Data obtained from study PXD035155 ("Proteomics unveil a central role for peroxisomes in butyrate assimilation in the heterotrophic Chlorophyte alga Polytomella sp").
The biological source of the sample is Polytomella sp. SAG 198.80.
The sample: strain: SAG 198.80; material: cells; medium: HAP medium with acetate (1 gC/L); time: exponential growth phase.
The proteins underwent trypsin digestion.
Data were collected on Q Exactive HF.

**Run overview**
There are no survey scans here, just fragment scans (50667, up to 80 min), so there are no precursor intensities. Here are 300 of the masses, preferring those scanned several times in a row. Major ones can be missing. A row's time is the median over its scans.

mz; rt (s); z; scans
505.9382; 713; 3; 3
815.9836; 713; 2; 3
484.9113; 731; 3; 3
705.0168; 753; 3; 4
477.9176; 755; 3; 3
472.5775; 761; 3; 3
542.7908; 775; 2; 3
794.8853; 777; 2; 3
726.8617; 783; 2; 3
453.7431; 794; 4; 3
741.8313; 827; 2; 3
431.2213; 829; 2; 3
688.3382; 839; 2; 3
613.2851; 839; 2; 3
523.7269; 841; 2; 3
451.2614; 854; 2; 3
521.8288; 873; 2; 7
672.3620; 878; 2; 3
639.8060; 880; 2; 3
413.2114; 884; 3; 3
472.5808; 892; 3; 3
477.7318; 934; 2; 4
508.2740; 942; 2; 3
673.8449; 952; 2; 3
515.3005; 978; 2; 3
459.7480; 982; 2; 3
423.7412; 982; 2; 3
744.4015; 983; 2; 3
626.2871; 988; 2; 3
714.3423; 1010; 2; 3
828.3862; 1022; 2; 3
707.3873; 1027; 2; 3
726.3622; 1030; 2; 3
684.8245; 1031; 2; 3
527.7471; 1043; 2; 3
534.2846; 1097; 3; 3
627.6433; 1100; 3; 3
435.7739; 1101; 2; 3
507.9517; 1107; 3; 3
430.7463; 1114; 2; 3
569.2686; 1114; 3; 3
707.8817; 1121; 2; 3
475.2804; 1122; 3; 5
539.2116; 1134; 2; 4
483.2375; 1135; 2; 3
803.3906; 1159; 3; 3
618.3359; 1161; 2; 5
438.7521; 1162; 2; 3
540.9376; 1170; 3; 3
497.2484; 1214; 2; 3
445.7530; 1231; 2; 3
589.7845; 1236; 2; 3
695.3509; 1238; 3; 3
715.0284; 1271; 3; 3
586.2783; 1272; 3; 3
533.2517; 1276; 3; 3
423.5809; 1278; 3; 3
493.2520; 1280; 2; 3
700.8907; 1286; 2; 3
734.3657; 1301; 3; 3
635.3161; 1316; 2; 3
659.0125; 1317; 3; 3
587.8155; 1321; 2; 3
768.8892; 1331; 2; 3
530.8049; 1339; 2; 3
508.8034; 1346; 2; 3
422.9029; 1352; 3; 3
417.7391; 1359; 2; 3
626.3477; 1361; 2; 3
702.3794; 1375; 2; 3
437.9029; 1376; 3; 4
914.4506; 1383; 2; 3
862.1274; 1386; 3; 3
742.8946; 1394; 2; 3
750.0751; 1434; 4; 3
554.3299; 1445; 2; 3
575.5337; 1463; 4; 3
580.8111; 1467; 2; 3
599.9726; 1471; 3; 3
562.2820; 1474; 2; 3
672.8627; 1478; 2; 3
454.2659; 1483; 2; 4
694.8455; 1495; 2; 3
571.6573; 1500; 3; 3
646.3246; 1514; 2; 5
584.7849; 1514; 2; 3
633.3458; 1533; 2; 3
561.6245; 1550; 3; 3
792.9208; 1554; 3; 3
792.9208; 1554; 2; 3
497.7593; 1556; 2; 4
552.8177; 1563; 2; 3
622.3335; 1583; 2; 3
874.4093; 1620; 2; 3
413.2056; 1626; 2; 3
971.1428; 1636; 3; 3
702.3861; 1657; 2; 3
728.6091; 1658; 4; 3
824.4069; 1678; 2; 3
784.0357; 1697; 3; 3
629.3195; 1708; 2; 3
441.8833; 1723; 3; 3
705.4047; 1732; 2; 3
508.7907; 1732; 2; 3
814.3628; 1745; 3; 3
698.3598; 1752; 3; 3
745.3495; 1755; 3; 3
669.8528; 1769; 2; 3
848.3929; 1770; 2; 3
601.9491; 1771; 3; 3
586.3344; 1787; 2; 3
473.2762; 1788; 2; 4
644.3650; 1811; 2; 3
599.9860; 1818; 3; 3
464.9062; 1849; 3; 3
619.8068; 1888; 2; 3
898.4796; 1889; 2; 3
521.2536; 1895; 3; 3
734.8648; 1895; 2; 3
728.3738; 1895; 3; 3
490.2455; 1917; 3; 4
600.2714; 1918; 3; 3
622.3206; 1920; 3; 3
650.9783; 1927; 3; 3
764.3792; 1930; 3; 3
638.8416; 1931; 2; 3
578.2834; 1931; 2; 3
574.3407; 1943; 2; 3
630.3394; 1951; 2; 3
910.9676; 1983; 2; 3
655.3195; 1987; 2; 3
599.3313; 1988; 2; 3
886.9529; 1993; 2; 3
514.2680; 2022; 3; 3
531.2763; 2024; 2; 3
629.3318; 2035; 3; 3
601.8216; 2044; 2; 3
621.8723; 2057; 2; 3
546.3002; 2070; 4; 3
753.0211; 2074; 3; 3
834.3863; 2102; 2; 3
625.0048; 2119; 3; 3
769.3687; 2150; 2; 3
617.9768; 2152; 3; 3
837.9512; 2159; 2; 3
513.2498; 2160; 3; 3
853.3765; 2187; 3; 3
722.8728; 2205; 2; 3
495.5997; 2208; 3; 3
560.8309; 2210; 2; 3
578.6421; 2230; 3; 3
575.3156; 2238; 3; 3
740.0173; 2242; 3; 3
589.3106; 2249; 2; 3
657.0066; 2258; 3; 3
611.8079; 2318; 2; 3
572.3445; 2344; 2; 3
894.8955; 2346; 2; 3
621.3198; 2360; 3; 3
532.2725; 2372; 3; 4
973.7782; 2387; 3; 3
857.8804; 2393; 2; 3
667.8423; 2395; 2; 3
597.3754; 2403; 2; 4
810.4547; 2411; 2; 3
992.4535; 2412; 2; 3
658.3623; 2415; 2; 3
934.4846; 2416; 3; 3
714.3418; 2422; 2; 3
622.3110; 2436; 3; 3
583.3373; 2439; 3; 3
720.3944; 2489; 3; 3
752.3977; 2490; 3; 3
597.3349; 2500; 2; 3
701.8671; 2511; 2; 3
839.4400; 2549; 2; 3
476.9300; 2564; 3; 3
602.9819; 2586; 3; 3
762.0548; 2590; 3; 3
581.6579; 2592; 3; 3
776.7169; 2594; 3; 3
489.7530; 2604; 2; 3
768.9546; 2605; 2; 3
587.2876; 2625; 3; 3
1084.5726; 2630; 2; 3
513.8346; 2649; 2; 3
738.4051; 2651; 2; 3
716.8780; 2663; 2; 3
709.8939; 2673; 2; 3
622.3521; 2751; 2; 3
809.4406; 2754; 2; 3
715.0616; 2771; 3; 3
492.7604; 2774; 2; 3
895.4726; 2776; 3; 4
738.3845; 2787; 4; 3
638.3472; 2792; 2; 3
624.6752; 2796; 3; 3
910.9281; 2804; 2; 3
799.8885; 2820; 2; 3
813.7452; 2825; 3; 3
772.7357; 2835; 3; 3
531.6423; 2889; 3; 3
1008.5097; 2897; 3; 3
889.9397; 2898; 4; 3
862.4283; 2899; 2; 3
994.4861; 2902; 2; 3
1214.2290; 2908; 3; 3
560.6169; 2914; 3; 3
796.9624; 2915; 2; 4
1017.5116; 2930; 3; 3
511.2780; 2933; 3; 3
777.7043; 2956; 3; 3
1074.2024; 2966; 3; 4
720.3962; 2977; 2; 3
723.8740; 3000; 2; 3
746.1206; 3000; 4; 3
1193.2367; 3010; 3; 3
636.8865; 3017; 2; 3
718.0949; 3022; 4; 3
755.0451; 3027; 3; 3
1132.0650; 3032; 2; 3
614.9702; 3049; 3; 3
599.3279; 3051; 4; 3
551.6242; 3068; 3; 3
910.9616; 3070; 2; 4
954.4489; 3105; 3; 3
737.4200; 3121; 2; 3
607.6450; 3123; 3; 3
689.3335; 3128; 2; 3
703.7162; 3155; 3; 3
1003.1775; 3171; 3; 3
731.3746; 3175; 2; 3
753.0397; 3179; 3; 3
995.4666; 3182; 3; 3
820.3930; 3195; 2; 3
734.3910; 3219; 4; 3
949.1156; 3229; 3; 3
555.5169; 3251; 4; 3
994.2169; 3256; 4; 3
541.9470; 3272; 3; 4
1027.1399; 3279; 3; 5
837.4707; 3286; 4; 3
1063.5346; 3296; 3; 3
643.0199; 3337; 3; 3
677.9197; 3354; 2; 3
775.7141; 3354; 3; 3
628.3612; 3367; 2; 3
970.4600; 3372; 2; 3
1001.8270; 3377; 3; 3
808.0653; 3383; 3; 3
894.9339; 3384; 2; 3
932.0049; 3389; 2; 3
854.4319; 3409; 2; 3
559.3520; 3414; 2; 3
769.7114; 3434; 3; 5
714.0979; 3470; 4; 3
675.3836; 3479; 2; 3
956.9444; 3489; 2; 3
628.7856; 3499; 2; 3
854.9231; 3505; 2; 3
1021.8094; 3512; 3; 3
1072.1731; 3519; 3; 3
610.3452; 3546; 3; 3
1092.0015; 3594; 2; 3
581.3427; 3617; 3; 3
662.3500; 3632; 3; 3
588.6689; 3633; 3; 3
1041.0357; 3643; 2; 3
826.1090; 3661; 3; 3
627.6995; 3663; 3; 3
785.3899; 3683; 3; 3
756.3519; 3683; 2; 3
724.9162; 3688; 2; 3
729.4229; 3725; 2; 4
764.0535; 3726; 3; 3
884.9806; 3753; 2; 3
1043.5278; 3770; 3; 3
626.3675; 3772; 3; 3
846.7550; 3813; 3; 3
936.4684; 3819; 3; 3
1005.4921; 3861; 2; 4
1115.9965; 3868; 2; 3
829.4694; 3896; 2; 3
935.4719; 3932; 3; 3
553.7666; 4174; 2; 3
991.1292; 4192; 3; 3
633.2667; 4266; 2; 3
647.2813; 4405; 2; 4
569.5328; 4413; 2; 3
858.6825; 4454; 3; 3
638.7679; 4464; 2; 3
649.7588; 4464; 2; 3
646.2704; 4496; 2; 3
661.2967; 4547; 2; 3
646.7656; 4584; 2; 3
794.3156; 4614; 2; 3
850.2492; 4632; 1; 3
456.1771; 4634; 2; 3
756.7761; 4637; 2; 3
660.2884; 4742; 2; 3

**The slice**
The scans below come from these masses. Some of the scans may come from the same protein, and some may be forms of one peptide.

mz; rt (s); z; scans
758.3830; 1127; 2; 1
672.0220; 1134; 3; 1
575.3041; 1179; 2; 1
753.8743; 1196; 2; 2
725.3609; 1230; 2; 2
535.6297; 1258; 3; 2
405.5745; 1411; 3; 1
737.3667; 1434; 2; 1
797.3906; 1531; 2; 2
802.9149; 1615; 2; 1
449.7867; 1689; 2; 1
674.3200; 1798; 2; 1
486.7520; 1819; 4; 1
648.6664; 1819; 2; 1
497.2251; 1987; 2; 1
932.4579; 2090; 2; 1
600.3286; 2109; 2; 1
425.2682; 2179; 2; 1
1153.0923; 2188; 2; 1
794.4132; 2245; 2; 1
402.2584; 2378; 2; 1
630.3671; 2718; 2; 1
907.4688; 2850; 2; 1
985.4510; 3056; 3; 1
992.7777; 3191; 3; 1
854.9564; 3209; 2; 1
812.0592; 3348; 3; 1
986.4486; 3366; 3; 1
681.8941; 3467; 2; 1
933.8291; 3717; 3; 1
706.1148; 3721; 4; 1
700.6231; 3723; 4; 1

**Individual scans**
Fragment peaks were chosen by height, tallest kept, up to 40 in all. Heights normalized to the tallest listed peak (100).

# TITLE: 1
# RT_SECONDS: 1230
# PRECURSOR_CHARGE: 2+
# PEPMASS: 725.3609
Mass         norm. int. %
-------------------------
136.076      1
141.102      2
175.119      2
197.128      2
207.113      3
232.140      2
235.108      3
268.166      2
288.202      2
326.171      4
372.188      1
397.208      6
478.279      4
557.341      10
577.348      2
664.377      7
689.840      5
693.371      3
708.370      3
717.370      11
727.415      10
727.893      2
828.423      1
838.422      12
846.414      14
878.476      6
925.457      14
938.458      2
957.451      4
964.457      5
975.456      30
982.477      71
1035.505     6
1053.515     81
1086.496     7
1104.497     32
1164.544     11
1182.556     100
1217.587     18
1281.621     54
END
Interpreted peaks: 175.119 y1 +R, 232.140 y2 +G, 478.279 y4 +FV, 577.348 y5 +V, 664.377 y6 +S, 838.422 y7 +C(+71.04), 925.457 y8 +S, 982.477 y9 +G, 1053.515 y10 +A, 1182.556 y11 +E, 1281.621 y12 +V, 689.840 y13 2+ +P, 268.166 b3 +APV, 397.208 b4 +E, 1035.505 y10-H2O, 1164.544 y11-H2O, 141.102 a2, 197.128 int. PV, 326.171 int. PVE
Likeliest peptide: APVEAGSC(+71.04)SVFVGR
Reliability: 90%
Protein: RRM domain-containing protein (PPAR00522_LOCUS21286, A0A7S0VK70, Polytomella parva)

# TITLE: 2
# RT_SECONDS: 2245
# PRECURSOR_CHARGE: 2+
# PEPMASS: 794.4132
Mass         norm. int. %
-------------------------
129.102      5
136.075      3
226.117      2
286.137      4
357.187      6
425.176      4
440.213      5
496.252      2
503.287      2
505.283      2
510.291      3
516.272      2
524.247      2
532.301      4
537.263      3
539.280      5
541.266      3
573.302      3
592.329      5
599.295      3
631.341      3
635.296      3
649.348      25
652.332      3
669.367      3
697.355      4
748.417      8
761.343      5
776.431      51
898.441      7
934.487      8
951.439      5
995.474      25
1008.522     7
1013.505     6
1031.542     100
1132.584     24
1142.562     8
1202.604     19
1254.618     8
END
Interpreted peaks: no ion series assigned
Likeliest peptide: no peptide assigned

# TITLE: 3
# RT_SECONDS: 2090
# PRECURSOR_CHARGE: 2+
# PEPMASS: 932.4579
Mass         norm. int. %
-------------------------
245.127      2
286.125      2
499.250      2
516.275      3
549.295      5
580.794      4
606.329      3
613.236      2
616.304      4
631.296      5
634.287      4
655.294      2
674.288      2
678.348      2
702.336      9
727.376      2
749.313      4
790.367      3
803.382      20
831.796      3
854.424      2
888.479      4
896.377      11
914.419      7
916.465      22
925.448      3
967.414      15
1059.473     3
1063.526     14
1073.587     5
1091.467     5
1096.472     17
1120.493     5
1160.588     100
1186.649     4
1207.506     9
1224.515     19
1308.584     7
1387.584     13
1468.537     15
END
Interpreted peaks: no ion series assigned
Likeliest peptide: no reliable match

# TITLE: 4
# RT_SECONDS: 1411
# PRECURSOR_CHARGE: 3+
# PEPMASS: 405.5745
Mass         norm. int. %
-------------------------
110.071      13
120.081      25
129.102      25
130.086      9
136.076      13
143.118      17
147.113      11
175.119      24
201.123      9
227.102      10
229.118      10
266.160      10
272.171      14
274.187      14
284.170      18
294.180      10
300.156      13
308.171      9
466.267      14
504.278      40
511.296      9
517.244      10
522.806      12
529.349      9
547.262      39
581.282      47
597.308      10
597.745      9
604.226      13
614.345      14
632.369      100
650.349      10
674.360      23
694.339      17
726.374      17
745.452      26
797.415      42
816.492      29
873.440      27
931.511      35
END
Interpreted peaks: 175.119 y1 +R, 274.187 y2 +V, 504.278 y4 +TE, 632.369 y5 +K, 745.452 y6 +L, 816.492 y7 +A, 931.511 y8 +D, 466.267 y8 2+, 522.806 y9 2+ +L, 308.171 y5-NH3 2+, 143.118 a2, 300.156 int. LDA
Likeliest peptide: AVLDALKTEVR
Reliability: 99%
Protein: Uncharacterized protein (PPAR00522_LOCUS17988, A0A7S0VFT9, Polytomella parva)

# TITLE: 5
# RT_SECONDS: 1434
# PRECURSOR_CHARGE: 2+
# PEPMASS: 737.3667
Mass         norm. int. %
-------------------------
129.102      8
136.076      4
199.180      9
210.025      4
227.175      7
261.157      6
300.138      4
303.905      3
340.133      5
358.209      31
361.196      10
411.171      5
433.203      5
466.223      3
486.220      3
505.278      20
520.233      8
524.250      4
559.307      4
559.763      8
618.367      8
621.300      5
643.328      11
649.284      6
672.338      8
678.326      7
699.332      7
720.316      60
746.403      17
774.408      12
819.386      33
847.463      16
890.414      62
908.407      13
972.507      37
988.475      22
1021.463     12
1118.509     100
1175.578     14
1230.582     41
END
Interpreted peaks: 261.157 y3 +GGK, 433.203 y5 +GN(+0.98), 520.233 y6 +S, 649.284 y7 +E, 720.316 y8 +A, 819.386 y9 +V, 890.414 y10 +A, 1021.463 y11 +M, 1118.509 y12 +P, 559.763 y12 2+, 227.175 b2 +II, 129.102 y1-H2O, 199.180 a2, 300.138 int. PMA
Likeliest peptide: IIEPMAVAESGN(+0.98)GGK
Reliability: 95%
Protein: Uncharacterized protein (PPAR00522_LOCUS1545, A0A7S0UQ57, Polytomella parva)

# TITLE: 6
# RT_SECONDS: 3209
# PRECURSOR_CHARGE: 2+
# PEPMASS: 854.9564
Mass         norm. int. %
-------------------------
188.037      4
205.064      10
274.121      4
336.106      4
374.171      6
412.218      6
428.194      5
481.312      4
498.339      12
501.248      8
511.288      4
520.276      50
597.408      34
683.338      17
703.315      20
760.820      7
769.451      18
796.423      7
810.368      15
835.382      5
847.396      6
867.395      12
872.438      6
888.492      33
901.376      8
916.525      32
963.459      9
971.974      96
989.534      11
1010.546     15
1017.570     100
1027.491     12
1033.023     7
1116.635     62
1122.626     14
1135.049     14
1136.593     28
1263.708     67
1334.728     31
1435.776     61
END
Interpreted peaks: 498.339 y4, 597.408 y5 +V, 769.451 y7 +GD, 916.525 y8 +F, 1017.570 y9 +T, 1116.635 y10 +V, 1263.708 y11 +F, 1435.776 y13 +TA, 274.121 b2 +IC(+57.02), 481.312 y4-NH3, 428.194 b4-H2O
Likeliest peptide: IC(+57.02)TAFVTFGDVPIIR
Reliability: 99%
Protein: Uncharacterized protein (PPAR00522_LOCUS1545, A0A7S0UQ57, Polytomella parva)

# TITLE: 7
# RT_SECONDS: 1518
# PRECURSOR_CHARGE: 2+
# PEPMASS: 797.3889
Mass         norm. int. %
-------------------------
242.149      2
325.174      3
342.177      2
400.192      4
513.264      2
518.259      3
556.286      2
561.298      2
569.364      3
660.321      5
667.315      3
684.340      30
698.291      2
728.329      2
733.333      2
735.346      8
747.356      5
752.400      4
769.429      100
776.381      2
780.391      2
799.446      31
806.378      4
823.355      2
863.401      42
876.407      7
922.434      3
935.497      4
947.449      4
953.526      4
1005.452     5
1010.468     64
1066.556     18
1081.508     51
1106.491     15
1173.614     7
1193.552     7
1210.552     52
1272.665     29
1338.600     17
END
Interpreted peaks: 561.298 y5, 735.346 y6 +C(+71.04), 806.378 y7 +A, 863.401 y8 +G, 1010.468 y9 +F, 1081.508 y10 +A, 1210.552 y11 +E, 1338.600 y12 +Q, 513.264 b5, 242.149 int. LQ
Likeliest peptide: AALQEAFGAC(+71.04)GEVTR
Reliability: 90%
Protein: RRM domain-containing protein (PPAR00522_LOCUS21286, A0A7S0VK70, Polytomella parva)

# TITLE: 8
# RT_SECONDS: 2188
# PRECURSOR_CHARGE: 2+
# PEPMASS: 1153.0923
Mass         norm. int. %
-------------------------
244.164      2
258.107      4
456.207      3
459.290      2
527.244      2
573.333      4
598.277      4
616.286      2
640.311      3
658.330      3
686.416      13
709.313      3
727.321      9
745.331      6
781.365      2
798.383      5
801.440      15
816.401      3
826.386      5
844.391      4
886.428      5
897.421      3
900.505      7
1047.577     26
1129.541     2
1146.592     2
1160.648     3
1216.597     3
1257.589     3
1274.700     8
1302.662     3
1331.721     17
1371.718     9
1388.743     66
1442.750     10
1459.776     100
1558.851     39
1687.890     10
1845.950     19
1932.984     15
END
Interpreted peaks: 244.164 y2 +PK, 459.290 y4 +SK, 573.333 y5 +N, 686.416 y6 +L, 801.440 y7 +D, 900.505 y8 +V, 1047.577 y9 +F, 1160.648 y10 +I, 1274.700 y11 +N, 1331.721 y12 +G, 1388.743 y13 +G, 1459.776 y14 +A, 1558.851 y15 +V, 1687.890 y16 +E, 1845.950 y18 +GT, 1932.984 y19 +S, 258.107 b3 +AGE, 616.286 b7, 745.331 b8 +E, 844.391 b9 +V, 1371.718 y13-NH3, 1442.750 y14-NH3, 598.277 b7-H2O, 727.321 b8-H2O, 826.386 b9-H2O, 897.421 b10-H2O, 816.401 a9
Likeliest peptide: AGELSGTEVAGGNIFVDLNSKPK as its M+2 isotope
Reliability: 99%
Protein: RRM domain-containing protein (PPAR00522_LOCUS21286, A0A7S0VK70, Polytomella parva)

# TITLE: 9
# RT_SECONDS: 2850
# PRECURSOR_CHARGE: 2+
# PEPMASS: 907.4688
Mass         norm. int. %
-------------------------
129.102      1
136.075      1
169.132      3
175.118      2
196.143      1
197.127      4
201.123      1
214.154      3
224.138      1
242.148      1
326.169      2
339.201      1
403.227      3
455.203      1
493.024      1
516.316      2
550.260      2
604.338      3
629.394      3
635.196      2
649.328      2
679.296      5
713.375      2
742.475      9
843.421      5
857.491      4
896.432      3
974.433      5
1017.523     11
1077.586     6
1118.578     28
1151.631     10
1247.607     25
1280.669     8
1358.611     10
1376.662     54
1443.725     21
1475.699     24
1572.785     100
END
Interpreted peaks: 175.118 y1 +R, 403.227 y3 +LD, 516.316 y4 +I, 629.394 y5 +L, 742.475 y6 +L, 857.491 y7 +D, 1017.523 y8 +C(+57.02), 1118.578 y9 +T, 1247.607 y10 +E, 1376.662 y11 +E, 1572.785 y13 +PV, 242.148 b2 +QL, 339.201 b3 +P, 224.138 b2-H2O, 214.154 a2, 169.132 int. PV-CO, 197.127 int. PV, 326.169 int. PVE
Likeliest peptide: QLPVEETC(+57.02)DLLILDR
Reliability: 99%
Protein: Uncharacterized protein (PPAR00522_LOCUS1545, A0A7S0UQ57, Polytomella parva)

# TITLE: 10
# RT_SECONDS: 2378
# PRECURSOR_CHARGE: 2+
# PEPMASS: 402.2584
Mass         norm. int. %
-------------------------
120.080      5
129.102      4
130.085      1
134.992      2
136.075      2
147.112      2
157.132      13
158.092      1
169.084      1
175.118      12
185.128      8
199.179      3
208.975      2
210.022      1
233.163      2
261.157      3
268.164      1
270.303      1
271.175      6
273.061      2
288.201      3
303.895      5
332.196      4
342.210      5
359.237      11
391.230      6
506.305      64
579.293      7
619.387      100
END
Interpreted peaks: no ion series assigned
Likeliest peptide: unassigned

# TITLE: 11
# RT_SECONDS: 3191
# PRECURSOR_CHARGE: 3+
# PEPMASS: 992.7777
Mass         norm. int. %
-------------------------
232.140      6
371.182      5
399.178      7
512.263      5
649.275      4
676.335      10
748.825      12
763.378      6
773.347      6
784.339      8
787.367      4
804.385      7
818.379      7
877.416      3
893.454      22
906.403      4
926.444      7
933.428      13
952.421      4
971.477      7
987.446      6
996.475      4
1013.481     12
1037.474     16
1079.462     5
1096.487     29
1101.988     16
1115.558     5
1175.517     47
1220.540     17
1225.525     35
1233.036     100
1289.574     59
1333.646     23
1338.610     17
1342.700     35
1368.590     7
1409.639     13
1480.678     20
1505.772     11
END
Interpreted peaks: 232.140 y2 +GR, 676.335 y6, 804.385 y7 +Q, 933.428 y8 +E, 1096.487 y9 +Y, 1225.525 y10 +E, 1338.610 y11 +L, 1409.639 y12 +A, 1480.678 y13 +A, 1037.474 y19 2+, 1101.988 y20 2+ +E, 1175.517 y21 2+ +F, 1233.036 y22 2+ +D, 1289.574 y23 2+ +I, 399.178 b4, 512.263 b5 +I, 649.275 b12 2+, 1368.590 b13 +A, 748.825 b14 2+ +Q, 784.339 b15 2+ +A, 787.367 y7-NH3, 1079.462 y9-NH3, 371.182 a4
Likeliest peptide: GFGHIDFETAEAAQAALEYEQSELDGR + a sodium ion in place of a proton (+21.982 Da) (site open)
Reliability: 90%
Protein: RRM domain-containing protein (PPAR00522_LOCUS21286, A0A7S0VK70, Polytomella parva)

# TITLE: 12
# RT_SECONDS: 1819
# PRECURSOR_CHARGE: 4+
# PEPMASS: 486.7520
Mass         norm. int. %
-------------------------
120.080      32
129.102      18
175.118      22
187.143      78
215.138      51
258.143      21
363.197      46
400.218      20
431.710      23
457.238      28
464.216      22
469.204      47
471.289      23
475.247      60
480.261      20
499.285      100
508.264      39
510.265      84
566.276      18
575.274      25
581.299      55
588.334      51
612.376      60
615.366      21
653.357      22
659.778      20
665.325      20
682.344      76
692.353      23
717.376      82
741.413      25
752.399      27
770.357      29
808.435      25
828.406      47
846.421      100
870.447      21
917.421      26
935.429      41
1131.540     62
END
Interpreted peaks: 175.118 y1 +R, 363.197 y3 +ST, 510.265 y4 +F, 581.299 y5 +A, 682.344 y6 +T, 215.138 b2 +TI, 665.325 y6-NH3, 566.276 b10-H2O 2+, 187.143 a2, 120.080 Imm-F
Likeliest peptide: TIITDHPHSFITAFSTR
Reliability: 90%
Protein: Uncharacterized protein (PPAR00522_LOCUS1545, A0A7S0UQ57, Polytomella parva)

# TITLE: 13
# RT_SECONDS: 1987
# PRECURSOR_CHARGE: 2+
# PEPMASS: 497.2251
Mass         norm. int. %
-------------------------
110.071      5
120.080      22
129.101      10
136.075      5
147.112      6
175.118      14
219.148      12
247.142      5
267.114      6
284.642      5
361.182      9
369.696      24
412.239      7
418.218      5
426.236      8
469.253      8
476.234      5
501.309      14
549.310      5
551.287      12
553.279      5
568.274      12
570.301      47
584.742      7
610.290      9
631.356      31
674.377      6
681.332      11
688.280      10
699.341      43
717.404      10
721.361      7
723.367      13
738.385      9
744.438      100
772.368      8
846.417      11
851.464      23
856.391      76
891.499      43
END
Interpreted peaks: 175.118 y1 +R, 469.253 y3 +FF, 570.301 y4 +T, 699.341 y5 +E, 846.417 y6 +F, 553.279 y4-NH3, 681.332 y5-H2O, 267.114 a2, 120.080 Imm-F
Likeliest peptide: M(+15.99)FETFFR
Reliability: 95%
Protein: Uncharacterized protein (PPAR00522_LOCUS296, A0A7S0YD35, Polytomella parva)

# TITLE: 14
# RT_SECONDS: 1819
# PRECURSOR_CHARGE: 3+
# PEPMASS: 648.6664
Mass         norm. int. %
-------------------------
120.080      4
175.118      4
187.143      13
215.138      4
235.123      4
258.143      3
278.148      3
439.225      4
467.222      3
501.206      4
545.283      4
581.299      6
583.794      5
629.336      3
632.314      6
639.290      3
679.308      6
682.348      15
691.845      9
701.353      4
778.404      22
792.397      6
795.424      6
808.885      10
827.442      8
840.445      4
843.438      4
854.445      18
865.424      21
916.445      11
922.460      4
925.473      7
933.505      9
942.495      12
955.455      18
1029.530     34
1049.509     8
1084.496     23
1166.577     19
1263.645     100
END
The same neutral mass as scan 12, at another charge and at about the same time. Recurring here: scan 12's b2, y1, y5 and y6.
Interpreted peaks: 175.118 y1 +R, 581.299 y5, 682.348 y6 +T, 795.424 y7 +I, 942.495 y8 +F, 1029.530 y9 +S, 1166.577 y10 +H, 583.794 y10 2+, 1263.645 y11 +P, 632.314 y11 2+, 808.885 y14 2+ +TDH, 865.424 y15 2+ +I, 215.138 b2 +TI, 778.404 b7, 925.473 y8-NH3, 691.845 y12-H2O 2+, 187.143 a2, 467.222 int. ITDH, 120.080 Imm-F
Likeliest peptide: TIITDHPHSFITAFSTR
Reliability: 99%
Protein: Uncharacterized protein (PPAR00522_LOCUS1545, A0A7S0UQ57, Polytomella parva)

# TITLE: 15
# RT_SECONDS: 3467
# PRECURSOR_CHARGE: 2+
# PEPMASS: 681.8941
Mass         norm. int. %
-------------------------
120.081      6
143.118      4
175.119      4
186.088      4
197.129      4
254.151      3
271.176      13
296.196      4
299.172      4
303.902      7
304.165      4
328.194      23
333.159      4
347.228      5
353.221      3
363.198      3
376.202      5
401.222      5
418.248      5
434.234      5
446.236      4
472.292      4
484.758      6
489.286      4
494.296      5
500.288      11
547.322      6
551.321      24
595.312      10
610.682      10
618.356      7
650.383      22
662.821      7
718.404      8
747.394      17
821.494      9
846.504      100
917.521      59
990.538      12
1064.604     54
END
Interpreted peaks: 347.228 y3 +LSK, 494.296 y4 +F, 551.321 y5 +G, 650.383 y6 +V, 846.504 y8 +PV, 1064.604 y10 +FA, 186.088 b3 +AGG, 299.172 b4 +I, 446.236 b5 +F, 271.176 a4, 197.129 int. PV, 296.196 int. PVV, 304.165 int. VGF, 353.221 int. PVVG, 500.288 int. PVVGF, 120.081 Imm-F
Likeliest peptide: AGGIFAPVVGFLSK
Reliability: 99%
Protein: Uncharacterized protein (PPAR00522_LOCUS15332, A0A7S0YIH5, Polytomella parva)
Apparently also in the isolation window: LVDYSVSSVTAGIEALASTR, charge 3, m/z 680.36; its peaks: 175.119 y1, 363.198 y3, 434.234 y4, 547.322 y5, 618.356 y6, 747.394 y7

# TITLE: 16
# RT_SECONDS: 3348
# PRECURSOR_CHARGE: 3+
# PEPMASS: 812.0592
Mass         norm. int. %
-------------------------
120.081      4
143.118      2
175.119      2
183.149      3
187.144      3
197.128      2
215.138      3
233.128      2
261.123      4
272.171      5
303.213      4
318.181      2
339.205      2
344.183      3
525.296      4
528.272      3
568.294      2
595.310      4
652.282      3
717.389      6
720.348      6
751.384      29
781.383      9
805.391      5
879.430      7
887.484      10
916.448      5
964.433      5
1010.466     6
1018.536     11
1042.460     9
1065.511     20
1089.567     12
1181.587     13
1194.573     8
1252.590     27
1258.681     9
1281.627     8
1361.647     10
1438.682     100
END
Interpreted peaks: 175.119 y1 +R, 525.296 y4 +HVN, 751.384 y6 +PE, 879.430 y7 +Q, 1065.511 y8 +W, 1194.573 y9 +E, 1438.682 y11 +PF, 318.181 b3 +GLF, 143.118 a2, 233.128 int. PY-CO, 261.123 int. PY, 120.081 Imm-F
Likeliest peptide: GLFAEAPYFPFEWQPEHVNR
Reliability: 90%
Protein: Uncharacterized protein (PPAR00522_LOCUS18063, A0A7S0VDA4, Polytomella parva)

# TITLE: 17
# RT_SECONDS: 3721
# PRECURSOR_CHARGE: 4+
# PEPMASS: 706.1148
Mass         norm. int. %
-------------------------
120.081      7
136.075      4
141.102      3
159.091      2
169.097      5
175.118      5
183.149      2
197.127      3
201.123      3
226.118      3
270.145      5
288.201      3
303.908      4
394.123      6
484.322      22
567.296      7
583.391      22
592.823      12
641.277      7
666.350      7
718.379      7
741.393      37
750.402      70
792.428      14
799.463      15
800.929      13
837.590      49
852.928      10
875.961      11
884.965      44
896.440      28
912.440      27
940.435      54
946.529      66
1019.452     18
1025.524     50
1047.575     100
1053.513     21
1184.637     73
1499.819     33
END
Interpreted peaks: 175.118 y1 +R, 288.201 y2 +L, 484.322 y4 +PV, 583.391 y5 +V, 799.463 y7 +SE, 946.529 y8 +F, 1047.575 y9 +T, 1184.637 y10 +H, 592.823 y10 2+, 666.350 y11 2+ +F, 750.402 y13 2+ +PA, 800.929 y14 2+ +T, 884.965 y16 2+ +PA, 641.277 b6, 940.435 b8 +WL, 1053.513 b9 +L, 741.393 y13-H2O 2+, 875.961 y16-H2O 2+, 912.440 a8, 1025.524 a9, 141.102 int. PA-CO, 169.097 int. PA, 197.127 int. VP, 201.123 int. SL, 270.145 int. PAT, 120.081 Imm-F, 159.091 Imm-W
Likeliest peptide: TSTSLEWLLPATPAFHTFSEVPVLR plus a sodium ion in place of a proton (+21.982 Da), site not determined
Reliability: 90%
Protein: Cytochrome c oxidase subunit 1 (cox1, Q8LYW2, Polytomella parva)

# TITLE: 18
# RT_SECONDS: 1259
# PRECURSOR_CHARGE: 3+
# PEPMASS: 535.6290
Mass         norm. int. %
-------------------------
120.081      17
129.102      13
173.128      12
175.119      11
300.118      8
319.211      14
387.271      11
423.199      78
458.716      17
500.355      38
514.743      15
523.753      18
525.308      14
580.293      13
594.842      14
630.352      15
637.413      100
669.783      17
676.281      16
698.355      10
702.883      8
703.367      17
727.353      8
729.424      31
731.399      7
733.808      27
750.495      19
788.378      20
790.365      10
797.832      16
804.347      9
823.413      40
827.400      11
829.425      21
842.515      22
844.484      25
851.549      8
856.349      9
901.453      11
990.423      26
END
Interpreted peaks: 594.842 y10 2+, 702.883 y12 2+ +DT, 129.102 y1-H2O, 173.128 a2
Likeliest peptide: SLDTPHRNPLDLVK
Reliability: 60%
Other candidates: something else (confidence 40%)
Protein: Uncharacterized protein (PPAR00522_LOCUS11348, A0A7S0UYM3, Polytomella parva), if the peptide is right

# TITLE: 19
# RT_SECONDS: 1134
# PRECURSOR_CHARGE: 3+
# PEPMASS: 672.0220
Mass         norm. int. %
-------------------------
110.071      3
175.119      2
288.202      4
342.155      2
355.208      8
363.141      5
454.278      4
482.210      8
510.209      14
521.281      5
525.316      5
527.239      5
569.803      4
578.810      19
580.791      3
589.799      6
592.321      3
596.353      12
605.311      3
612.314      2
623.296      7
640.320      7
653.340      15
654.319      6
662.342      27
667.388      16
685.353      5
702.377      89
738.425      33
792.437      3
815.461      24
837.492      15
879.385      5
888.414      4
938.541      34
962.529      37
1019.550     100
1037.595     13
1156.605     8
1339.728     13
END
Interpreted peaks: 355.208 y3 +HAK, 454.278 y4 +V, 525.316 y5 +A, 596.353 y6 +A, 667.388 y7 +A, 738.425 y8 +A, 837.492 y9 +V, 938.541 y10 +T, 1339.728 y15, 888.414 b10-H2O, 110.071 Imm-H
Likeliest peptide: LTSSASQSGSAVTVAAAAVHAK
Reliability: 90%
Protein: Uncharacterized protein (PPAR00522_LOCUS296, A0A7S0YD35, Polytomella parva)
Apparently also in the isolation window: QGHGFIPTSELR, charge 2, m/z 671.35; its peaks: 175.119 y1, 288.202 y2, 527.239 b5, 640.320 b6, 702.377 y6, 815.461 y7, 962.529 y8, 1019.550 y9, 1156.605 y10

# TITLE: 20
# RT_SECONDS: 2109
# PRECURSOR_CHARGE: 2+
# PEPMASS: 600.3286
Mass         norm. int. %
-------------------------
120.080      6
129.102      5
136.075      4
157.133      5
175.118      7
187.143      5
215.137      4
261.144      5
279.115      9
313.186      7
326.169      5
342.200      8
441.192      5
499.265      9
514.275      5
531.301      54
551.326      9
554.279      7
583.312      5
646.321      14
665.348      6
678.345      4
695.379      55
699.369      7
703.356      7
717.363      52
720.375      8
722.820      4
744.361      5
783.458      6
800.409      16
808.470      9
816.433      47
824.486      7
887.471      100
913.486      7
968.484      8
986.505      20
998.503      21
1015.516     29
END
Interpreted peaks: 175.118 y1 +R, 531.301 y4 +WGL, 646.321 y5 +D, 717.363 y6 +A, 816.433 y7 +V, 887.471 y8 +A, 1015.516 y9 +Q, 313.186 b3 +ALQ, 514.275 y4-NH3, 998.503 y9-NH3, 499.265 y9-H2O 2+, 157.133 a2
Likeliest peptide: ALQAVADWGLR
Reliability: 99%
Protein: Uncharacterized protein (PPAR00522_LOCUS296, A0A7S0YD35, Polytomella parva)

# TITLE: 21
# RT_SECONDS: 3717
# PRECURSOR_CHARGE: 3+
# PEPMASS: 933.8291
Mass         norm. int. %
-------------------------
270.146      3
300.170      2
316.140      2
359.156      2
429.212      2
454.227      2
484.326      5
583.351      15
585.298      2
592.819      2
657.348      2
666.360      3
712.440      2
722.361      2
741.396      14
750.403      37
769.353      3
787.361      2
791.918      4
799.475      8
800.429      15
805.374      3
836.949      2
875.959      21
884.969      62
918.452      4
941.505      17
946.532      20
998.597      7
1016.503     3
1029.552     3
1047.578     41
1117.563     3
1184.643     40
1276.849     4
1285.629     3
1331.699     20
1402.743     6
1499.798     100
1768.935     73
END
Compared with scan 17, the neutral mass is about 21.96 Da lighter. Shared peaks include that scan's y7, y8, y9, y10, y10 2+, y11 2+, y13 2+ and y16 2+. Shifted by that mass: scan 17's b8 to 918.452.
Interpreted peaks: 484.326 y4, 712.440 y6 +EV, 799.475 y7 +S, 946.532 y8 +F, 1047.578 y9 +T, 1184.643 y10 +H, 592.819 y10 2+, 1331.699 y11 +F, 666.360 y11 2+, 1402.743 y12 +A, 1499.798 y13 +P, 750.403 y13 2+, 1768.935 y16 +PAT, 884.969 y16 2+, 941.505 y17 2+ +L, 805.374 b7, 918.452 b8 +L, 657.348 y11-H2O 2+, 741.396 y13-H2O 2+, 791.918 y14-H2O 2+, 875.959 y16-H2O 2+, 359.156 b4-H2O, 787.361 b7-H2O, 270.146 int. PAT, 300.170 int. WL, 429.212 int. LEW, 585.298 int. PATPAF
Likeliest peptide: TSTSLEWLLPATPAFHTFSEVPVLR
Reliability: 99%
Protein: Cytochrome c oxidase subunit 1 (cox1, Q8LYW2, Polytomella parva)

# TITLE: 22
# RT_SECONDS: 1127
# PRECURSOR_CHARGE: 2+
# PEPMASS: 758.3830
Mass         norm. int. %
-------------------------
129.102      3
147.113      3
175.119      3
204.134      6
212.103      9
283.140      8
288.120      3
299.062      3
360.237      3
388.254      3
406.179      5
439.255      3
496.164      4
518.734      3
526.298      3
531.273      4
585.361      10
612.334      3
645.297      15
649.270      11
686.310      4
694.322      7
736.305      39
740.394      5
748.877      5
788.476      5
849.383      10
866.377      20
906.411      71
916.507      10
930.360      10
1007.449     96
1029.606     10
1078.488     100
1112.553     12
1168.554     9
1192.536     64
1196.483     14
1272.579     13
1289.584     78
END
Interpreted peaks: 175.119 y1 +R, 406.179 y3 +AC(+57.02), 649.270 y5 +NE, 736.305 y6 +S, 849.383 y7 +L, 906.411 y8 +G, 1007.449 y9 +T, 1078.488 y10 +A, 1192.536 y11 +N, 1289.584 y12 +P, 645.297 y12 2+, 1272.579 y12-NH3, 212.103 int. PN, 283.140 int. PNA
Likeliest peptide: ILPNATGLSNEAC(+57.02)R
Reliability: 99%
Protein: Uncharacterized protein (PPAR00522_LOCUS15332, A0A7S0YIH5, Polytomella parva)

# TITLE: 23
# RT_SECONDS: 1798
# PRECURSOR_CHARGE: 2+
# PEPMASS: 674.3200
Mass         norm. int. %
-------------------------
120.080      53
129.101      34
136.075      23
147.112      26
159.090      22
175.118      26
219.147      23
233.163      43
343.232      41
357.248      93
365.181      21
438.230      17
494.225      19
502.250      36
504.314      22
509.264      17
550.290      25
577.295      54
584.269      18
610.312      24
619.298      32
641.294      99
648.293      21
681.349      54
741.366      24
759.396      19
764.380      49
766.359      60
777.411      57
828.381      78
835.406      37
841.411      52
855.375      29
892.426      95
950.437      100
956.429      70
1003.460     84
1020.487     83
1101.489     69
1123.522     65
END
Interpreted peaks: 147.112 y1 +K, 438.230 y4 +YAG, 509.264 y5 +A, 610.312 y6 +T, 681.349 y7 +A, 828.381 y8 +M(+15.99), 1101.489 y10 +SW, 129.101 y1-H2O, 764.380 y8-CH4SO, 219.147 a2, 120.080 Imm-F, 136.075 Imm-Y, 159.090 Imm-W
Likeliest peptide: VFSWM(+15.99)ATAYAGK
Reliability: 99%
Protein: Cytochrome c oxidase subunit 1 (cox1, Q8LYW2, Polytomella parva)

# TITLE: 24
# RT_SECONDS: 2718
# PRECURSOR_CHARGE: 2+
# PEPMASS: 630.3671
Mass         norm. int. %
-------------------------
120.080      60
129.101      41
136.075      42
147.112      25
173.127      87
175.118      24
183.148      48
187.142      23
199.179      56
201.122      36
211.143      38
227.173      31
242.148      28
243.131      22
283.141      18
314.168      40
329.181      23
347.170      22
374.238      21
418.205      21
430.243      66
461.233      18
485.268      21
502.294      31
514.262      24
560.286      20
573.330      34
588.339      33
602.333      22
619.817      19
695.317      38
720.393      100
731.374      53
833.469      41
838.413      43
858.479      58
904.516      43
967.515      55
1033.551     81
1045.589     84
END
Interpreted peaks: 147.112 y1 +K, 374.238 y4 +AVG, 502.294 y5 +Q, 573.330 y6 +A, 720.393 y7 +F, 904.516 y9 +AL, 1033.551 y10 +E, 227.173 b2 +IL, 129.101 y1-H2O, 485.268 y5-NH3, 199.179 a2, 314.168 int. LEA, 347.170 int. FAQ, 418.205 int. FAQA, 461.233 int. EALF, 120.080 Imm-F
Likeliest peptide: ILEALFAQAVGK
Reliability: 99%
Protein: Uncharacterized protein (PPAR00522_LOCUS17329, A0A7S0VIR1, Polytomella parva)

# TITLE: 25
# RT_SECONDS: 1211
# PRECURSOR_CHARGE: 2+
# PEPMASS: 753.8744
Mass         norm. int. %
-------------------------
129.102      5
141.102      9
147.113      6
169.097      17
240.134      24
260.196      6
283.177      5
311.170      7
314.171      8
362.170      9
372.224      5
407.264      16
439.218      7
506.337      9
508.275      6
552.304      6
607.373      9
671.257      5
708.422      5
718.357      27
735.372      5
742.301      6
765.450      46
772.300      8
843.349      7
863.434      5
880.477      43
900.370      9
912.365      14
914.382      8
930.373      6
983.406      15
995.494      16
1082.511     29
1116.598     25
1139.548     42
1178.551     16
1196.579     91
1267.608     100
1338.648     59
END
Interpreted peaks: 147.113 y1 +K, 260.196 y2 +I, 407.264 y3 +F, 506.337 y4 +V, 607.373 y5 +T, 708.422 y6 +T, 765.450 y7 +G, 880.477 y8 +D, 995.494 y9 +D, 1139.548 y11 +GS, 1196.579 y12 +G, 1267.608 y13 +A, 1338.648 y14 +A, 718.357 y15 2+ +P, 169.097 b2 +AP, 240.134 b3 +A, 311.170 b4 +A, 742.301 b9, 900.370 b11 +GT, 129.102 y1-H2O, 983.406 b12-H2O, 141.102 a2, 283.177 a4
Likeliest peptide: APAAGGSDDGTTVFIK
Reliability: 99%
Protein: RRM domain-containing protein (PPAR00522_LOCUS21286, A0A7S0VK70, Polytomella parva)

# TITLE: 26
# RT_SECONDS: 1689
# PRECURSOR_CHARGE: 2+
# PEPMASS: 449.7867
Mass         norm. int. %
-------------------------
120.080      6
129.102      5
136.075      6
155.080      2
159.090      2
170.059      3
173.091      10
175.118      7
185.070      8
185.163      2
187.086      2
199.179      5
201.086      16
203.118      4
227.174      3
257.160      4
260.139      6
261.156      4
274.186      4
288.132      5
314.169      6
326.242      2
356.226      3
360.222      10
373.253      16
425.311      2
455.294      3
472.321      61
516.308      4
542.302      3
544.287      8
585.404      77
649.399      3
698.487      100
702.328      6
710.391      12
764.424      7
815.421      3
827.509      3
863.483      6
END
Interpreted peaks: 175.118 y1 +R, 274.186 y2 +V, 373.253 y3 +V, 472.321 y4 +V, 585.404 y5 +L, 698.487 y6 +L, 201.086 b2 +AE, 314.169 b3 +L, 257.160 y2-NH3, 356.226 y3-NH3, 455.294 y4-NH3, 173.091 a2, 199.179 int. LL-CO, 227.174 int. LL, 326.242 int. LLV, 425.311 int. LLVV
Likeliest peptide: AELLVVVR
Reliability: 99%
Protein: Uncharacterized protein (PPAR00522_LOCUS11348, A0A7S0UYM3, Polytomella parva)

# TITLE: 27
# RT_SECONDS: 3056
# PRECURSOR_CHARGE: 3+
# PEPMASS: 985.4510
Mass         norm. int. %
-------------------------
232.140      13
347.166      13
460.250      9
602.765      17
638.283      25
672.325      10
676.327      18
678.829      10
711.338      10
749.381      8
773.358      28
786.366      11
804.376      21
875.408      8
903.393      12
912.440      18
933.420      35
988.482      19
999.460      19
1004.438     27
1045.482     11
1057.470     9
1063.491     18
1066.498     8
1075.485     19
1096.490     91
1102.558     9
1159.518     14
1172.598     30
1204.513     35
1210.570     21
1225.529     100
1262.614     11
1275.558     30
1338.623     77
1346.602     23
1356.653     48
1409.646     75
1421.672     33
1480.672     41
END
Relative to scan 11, the neutral mass is about 21.98 Da lighter. Recurring here: that scan's y6, y7, y8, y9, y10, y11, y12 and y13. Moved by the same mass, divided by the ion's charge: that scan's b12 2+ to 638.283, b13 to 1346.602, b15 2+ to 773.358.
Interpreted peaks: 232.140 y2 +GR, 347.166 y3 +D, 460.250 y4 +L, 676.327 y6 +SE, 804.376 y7 +Q, 933.420 y8 +E, 1096.490 y9 +Y, 1225.529 y10 +E, 1338.623 y11 +L, 1409.646 y12 +A, 1480.672 y13 +A, 903.393 b8, 1004.438 b9 +T, 1075.485 b10 +A, 1204.513 b11 +E, 602.765 b11 2+, 1275.558 b12 +A, 638.283 b12 2+, 1346.602 b13 +A, 773.358 b15 2+ +QA, 786.366 y7-H2O, 1057.470 b10-H2O
Likeliest peptide: GFGHIDFETAEAAQAALEYEQSELDGR
Reliability: 99%
Protein: RRM domain-containing protein (PPAR00522_LOCUS21286, A0A7S0VK70, Polytomella parva)

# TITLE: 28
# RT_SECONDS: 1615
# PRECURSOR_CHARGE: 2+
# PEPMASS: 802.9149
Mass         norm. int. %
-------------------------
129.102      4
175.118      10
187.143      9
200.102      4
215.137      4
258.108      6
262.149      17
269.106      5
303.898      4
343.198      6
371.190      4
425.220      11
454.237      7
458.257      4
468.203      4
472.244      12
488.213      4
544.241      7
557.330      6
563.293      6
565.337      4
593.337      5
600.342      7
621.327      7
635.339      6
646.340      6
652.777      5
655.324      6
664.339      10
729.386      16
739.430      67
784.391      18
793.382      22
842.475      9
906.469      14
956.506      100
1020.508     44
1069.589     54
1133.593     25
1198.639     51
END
Interpreted peaks: 175.118 y1 +R, 563.293 y4 +M(+15.99)QI, 664.339 y5 +T, 793.382 y6 +E, 906.469 y7 +L, 1020.508 y8 +N, 1133.593 y9 +I, 215.137 b2 +TI, 343.198 b3 +Q, 472.244 b4 +E, 600.342 y5-CH4SO, 729.386 y6-CH4SO, 956.506 y8-CH4SO, 1069.589 y9-CH4SO, 1198.639 y10-CH4SO, 187.143 a2, 371.190 int. IQE
Likeliest peptide: TIQEINLETM(+15.99)QIR
Reliability: 99%
Protein: Uncharacterized protein (PPAR00522_LOCUS296, A0A7S0YD35, Polytomella parva)

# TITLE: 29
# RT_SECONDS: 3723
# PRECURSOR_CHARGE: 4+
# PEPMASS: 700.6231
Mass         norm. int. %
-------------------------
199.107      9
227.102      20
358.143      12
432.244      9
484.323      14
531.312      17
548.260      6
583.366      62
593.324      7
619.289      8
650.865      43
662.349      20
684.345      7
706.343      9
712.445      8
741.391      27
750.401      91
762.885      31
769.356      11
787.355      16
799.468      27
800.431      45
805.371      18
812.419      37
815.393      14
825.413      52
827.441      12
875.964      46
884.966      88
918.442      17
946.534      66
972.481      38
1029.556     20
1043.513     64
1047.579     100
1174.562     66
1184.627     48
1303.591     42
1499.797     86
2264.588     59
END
The same neutral mass as scan 21, at another charge and at about the same time. The peaks in common include scan 21's y6, y7, y8, y9, y10, y13, y13 2+ and y16 2+.
Interpreted peaks: 484.323 y4, 712.445 y6 +EV, 799.468 y7 +S, 946.534 y8 +F, 1047.579 y9 +T, 1184.627 y10 +H, 1499.797 y13 +PAF, 750.401 y13 2+, 884.966 y16 2+ +PAT, 619.289 b6, 805.371 b7 +W, 918.442 b8 +L, 1029.556 y9-H2O, 741.391 y13-H2O 2+, 827.441 y15-H2O 2+, 875.964 y16-H2O 2+, 787.355 b7-H2O, 199.107 int. TP
Likeliest peptide: TSTSLEWLLPATPAFHTFSEVPVLR
Reliability: 90%
Protein: Cytochrome c oxidase subunit 1 (cox1, Q8LYW2, Polytomella parva)

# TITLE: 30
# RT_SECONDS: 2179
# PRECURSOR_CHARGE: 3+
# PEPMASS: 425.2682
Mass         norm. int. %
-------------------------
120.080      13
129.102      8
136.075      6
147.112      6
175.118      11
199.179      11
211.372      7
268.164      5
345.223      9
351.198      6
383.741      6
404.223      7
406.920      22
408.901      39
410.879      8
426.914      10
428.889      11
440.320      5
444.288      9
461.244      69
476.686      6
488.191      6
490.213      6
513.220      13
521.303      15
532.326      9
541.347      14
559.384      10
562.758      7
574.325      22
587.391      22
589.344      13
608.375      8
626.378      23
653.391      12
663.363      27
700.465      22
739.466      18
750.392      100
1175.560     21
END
Interpreted peaks: 175.118 y1 +R, 404.223 y4 +GAT, 461.244 y5 +G, 574.325 y6 +L, 440.320 b4, 587.391 b5 +F, 700.465 b6 +I, 120.080 Imm-F
Likeliest peptide: KLVVFILGGATR
Reliability: 99%
Protein: Uncharacterized protein (PPAR00522_LOCUS1545, A0A7S0UQ57, Polytomella parva)

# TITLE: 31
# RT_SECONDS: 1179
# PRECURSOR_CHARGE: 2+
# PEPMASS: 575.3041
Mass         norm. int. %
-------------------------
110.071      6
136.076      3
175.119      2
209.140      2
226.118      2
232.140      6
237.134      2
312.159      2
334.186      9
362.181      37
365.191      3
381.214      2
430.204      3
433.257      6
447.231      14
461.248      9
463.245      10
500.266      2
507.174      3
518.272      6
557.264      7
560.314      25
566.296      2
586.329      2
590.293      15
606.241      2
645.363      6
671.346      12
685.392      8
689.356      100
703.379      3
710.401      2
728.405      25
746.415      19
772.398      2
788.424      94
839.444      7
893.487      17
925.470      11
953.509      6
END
Interpreted peaks: 175.119 y1 +R, 232.140 y2 +G, 447.231 y4 +SQ, 560.314 y5 +I, 689.356 y6 +E, 788.424 y7 +V, 463.245 y8 2+ +H, 362.181 b3 +(-17.03)-QIH, 461.248 b4 +V, 590.293 b5 +E, 703.379 b6 +I, 430.204 y4-NH3, 671.346 y6-H2O, 772.398 b7-H2O, 334.186 a3, 433.257 a4, 566.296 parent-H2O 2+, 209.140 int. HV-CO, 237.134 int. HV, 110.071 Imm-H
Likeliest peptide: (-17.03)-QIHVEISQGR
Reliability: 99%
Protein: RRM domain-containing protein (PPAR00522_LOCUS21286, A0A7S0VK70, Polytomella parva)

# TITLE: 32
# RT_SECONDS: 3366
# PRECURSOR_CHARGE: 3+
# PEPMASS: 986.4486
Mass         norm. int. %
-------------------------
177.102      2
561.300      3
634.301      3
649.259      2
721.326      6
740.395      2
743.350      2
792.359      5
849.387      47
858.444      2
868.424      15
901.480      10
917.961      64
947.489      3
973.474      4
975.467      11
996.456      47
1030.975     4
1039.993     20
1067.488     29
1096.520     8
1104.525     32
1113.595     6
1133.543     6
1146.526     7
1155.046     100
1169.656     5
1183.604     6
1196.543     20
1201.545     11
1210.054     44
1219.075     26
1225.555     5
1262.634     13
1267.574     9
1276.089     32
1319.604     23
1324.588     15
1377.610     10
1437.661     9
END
Interpreted peaks: 561.300 y5, 721.326 y6 +C(+57.02), 792.359 y7 +A, 849.387 y8 +G, 996.456 y9 +F, 1067.488 y10 +A, 1196.543 y11 +E, 1324.588 y12 +Q, 1437.661 y13 +L, 868.424 y16 2+ +RAA, 917.961 y17 2+ +V, 975.467 y18 2+ +D, 1039.993 y19 2+ +E, 1104.525 y20 2+ +E, 1155.046 y21 2+ +T, 1219.075 y22 2+ +Q, 1276.089 y23 2+ +N, 1319.604 y24 2+ +S, 649.259 b6, 1030.975 y19-H2O 2+, 1146.526 y21-NH3 2+, 1210.054 y22-H2O 2+, 1267.574 y23-NH3 2+, 177.102 a2
Likeliest peptide: GFDSNQTEEDVRAALQEAFGAC(+57.02)GEVTR
Reliability: 99%
Protein: RRM domain-containing protein (PPAR00522_LOCUS21286, A0A7S0VK70, Polytomella parva)

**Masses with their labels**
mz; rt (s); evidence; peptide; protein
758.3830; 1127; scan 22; ILPNATGLSNEAC(+57.02)R; Uncharacterized protein (A0A7S0YIH5)
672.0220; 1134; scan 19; LTSSASQSGSAVTVAAAAVHAK; Uncharacterized protein (A0A7S0YD35)
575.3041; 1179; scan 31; (-17.03)-QIHVEISQGR; RRM domain-containing protein (A0A7S0VK70)
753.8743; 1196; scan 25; APAAGGSDDGTTVFIK; RRM domain-containing protein (A0A7S0VK70)
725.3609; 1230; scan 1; APVEAGSC(+71.04)SVFVGR; RRM domain-containing protein (A0A7S0VK70)
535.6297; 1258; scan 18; SLDTPHRNPLDLVK (uncertain); Uncharacterized protein (A0A7S0UYM3), if the peptide is right
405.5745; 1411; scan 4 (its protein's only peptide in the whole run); AVLDALKTEVR; Uncharacterized protein (A0A7S0VFT9) (rests on one peptide)
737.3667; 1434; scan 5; IIEPMAVAESGN(+0.98)GGK; Uncharacterized protein (A0A7S0UQ57)
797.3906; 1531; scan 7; AALQEAFGAC(+71.04)GEVTR; RRM domain-containing protein (A0A7S0VK70)
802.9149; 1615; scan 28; TIQEINLETM(+15.99)QIR; Uncharacterized protein (A0A7S0YD35)
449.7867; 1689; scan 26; AELLVVVR; Uncharacterized protein (A0A7S0UYM3)
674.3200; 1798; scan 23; VFSWM(+15.99)ATAYAGK; cox1
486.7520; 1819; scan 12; TIITDHPHSFITAFSTR; Uncharacterized protein (A0A7S0UQ57)
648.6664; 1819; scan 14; TIITDHPHSFITAFSTR; Uncharacterized protein (A0A7S0UQ57)
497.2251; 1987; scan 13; M(+15.99)FETFFR; Uncharacterized protein (A0A7S0YD35)
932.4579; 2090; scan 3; not assigned; -
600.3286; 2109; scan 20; ALQAVADWGLR; Uncharacterized protein (A0A7S0YD35)
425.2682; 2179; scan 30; KLVVFILGGATR; Uncharacterized protein (A0A7S0UQ57)
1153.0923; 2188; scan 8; AGELSGTEVAGGNIFVDLNSKPK as its M+2 isotope; RRM domain-containing protein (A0A7S0VK70)
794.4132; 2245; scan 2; not assigned; -
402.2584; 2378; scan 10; not assigned; -
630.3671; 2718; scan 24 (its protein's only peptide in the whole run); ILEALFAQAVGK; Uncharacterized protein (A0A7S0VIR1) (rests on one peptide)
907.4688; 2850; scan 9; QLPVEETC(+57.02)DLLILDR; Uncharacterized protein (A0A7S0UQ57)
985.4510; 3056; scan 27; GFGHIDFETAEAAQAALEYEQSELDGR; RRM domain-containing protein (A0A7S0VK70)
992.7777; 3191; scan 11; GFGHIDFETAEAAQAALEYEQSELDGR, carrying a sodium ion in place of a proton (+21.982 Da) at an undetermined site; RRM domain-containing protein (A0A7S0VK70)
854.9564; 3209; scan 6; IC(+57.02)TAFVTFGDVPIIR; Uncharacterized protein (A0A7S0UQ57)
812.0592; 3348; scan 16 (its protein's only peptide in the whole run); GLFAEAPYFPFEWQPEHVNR; Uncharacterized protein (A0A7S0VDA4) (rests on one peptide)
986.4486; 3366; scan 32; GFDSNQTEEDVRAALQEAFGAC(+57.02)GEVTR; RRM domain-containing protein (A0A7S0VK70)
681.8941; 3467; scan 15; AGGIFAPVVGFLSK; Uncharacterized protein (A0A7S0YIH5)
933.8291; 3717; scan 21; TSTSLEWLLPATPAFHTFSEVPVLR; cox1
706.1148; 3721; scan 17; TSTSLEWLLPATPAFHTFSEVPVLR plus a sodium ion in place of a proton (+21.982 Da), site not determined; cox1
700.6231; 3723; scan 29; TSTSLEWLLPATPAFHTFSEVPVLR; cox1

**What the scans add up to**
- Scans 1, 7, 8, 11, 25, 27, 31 and 32: 7 peptides of RRM domain-containing protein (PPAR00522_LOCUS21286, A0A7S0VK70, Polytomella parva). These scans cover residues 139-152, 188-224, 230-272 and 301-323 of its 363 residues.
- Scans 5, 6, 9, 12, 14 and 30: 5 peptides of Uncharacterized protein (PPAR00522_LOCUS1545, A0A7S0UQ57, Polytomella parva). These scans cover residues 143-159, 178-192, 239-253, 470-484 and 590-601 of its 644 residues.
- Scans 13, 19, 20 and 28: 4 peptides of Uncharacterized protein (PPAR00522_LOCUS296, A0A7S0YD35, Polytomella parva). These scans cover residues 158-179, 193-212 and 432-442 of its 487 residues.
- Scans 15 and 22: 2 peptides of Uncharacterized protein (PPAR00522_LOCUS15332, A0A7S0YIH5, Polytomella parva). These scans cover residues 147-160 and 269-282 of its 597 residues.
- Scans 17, 21, 23 and 29: 2 peptides of Cytochrome c oxidase subunit 1 (cox1, Q8LYW2, Polytomella parva). These scans cover residues 314-325 and 477-501 of its 503 residues.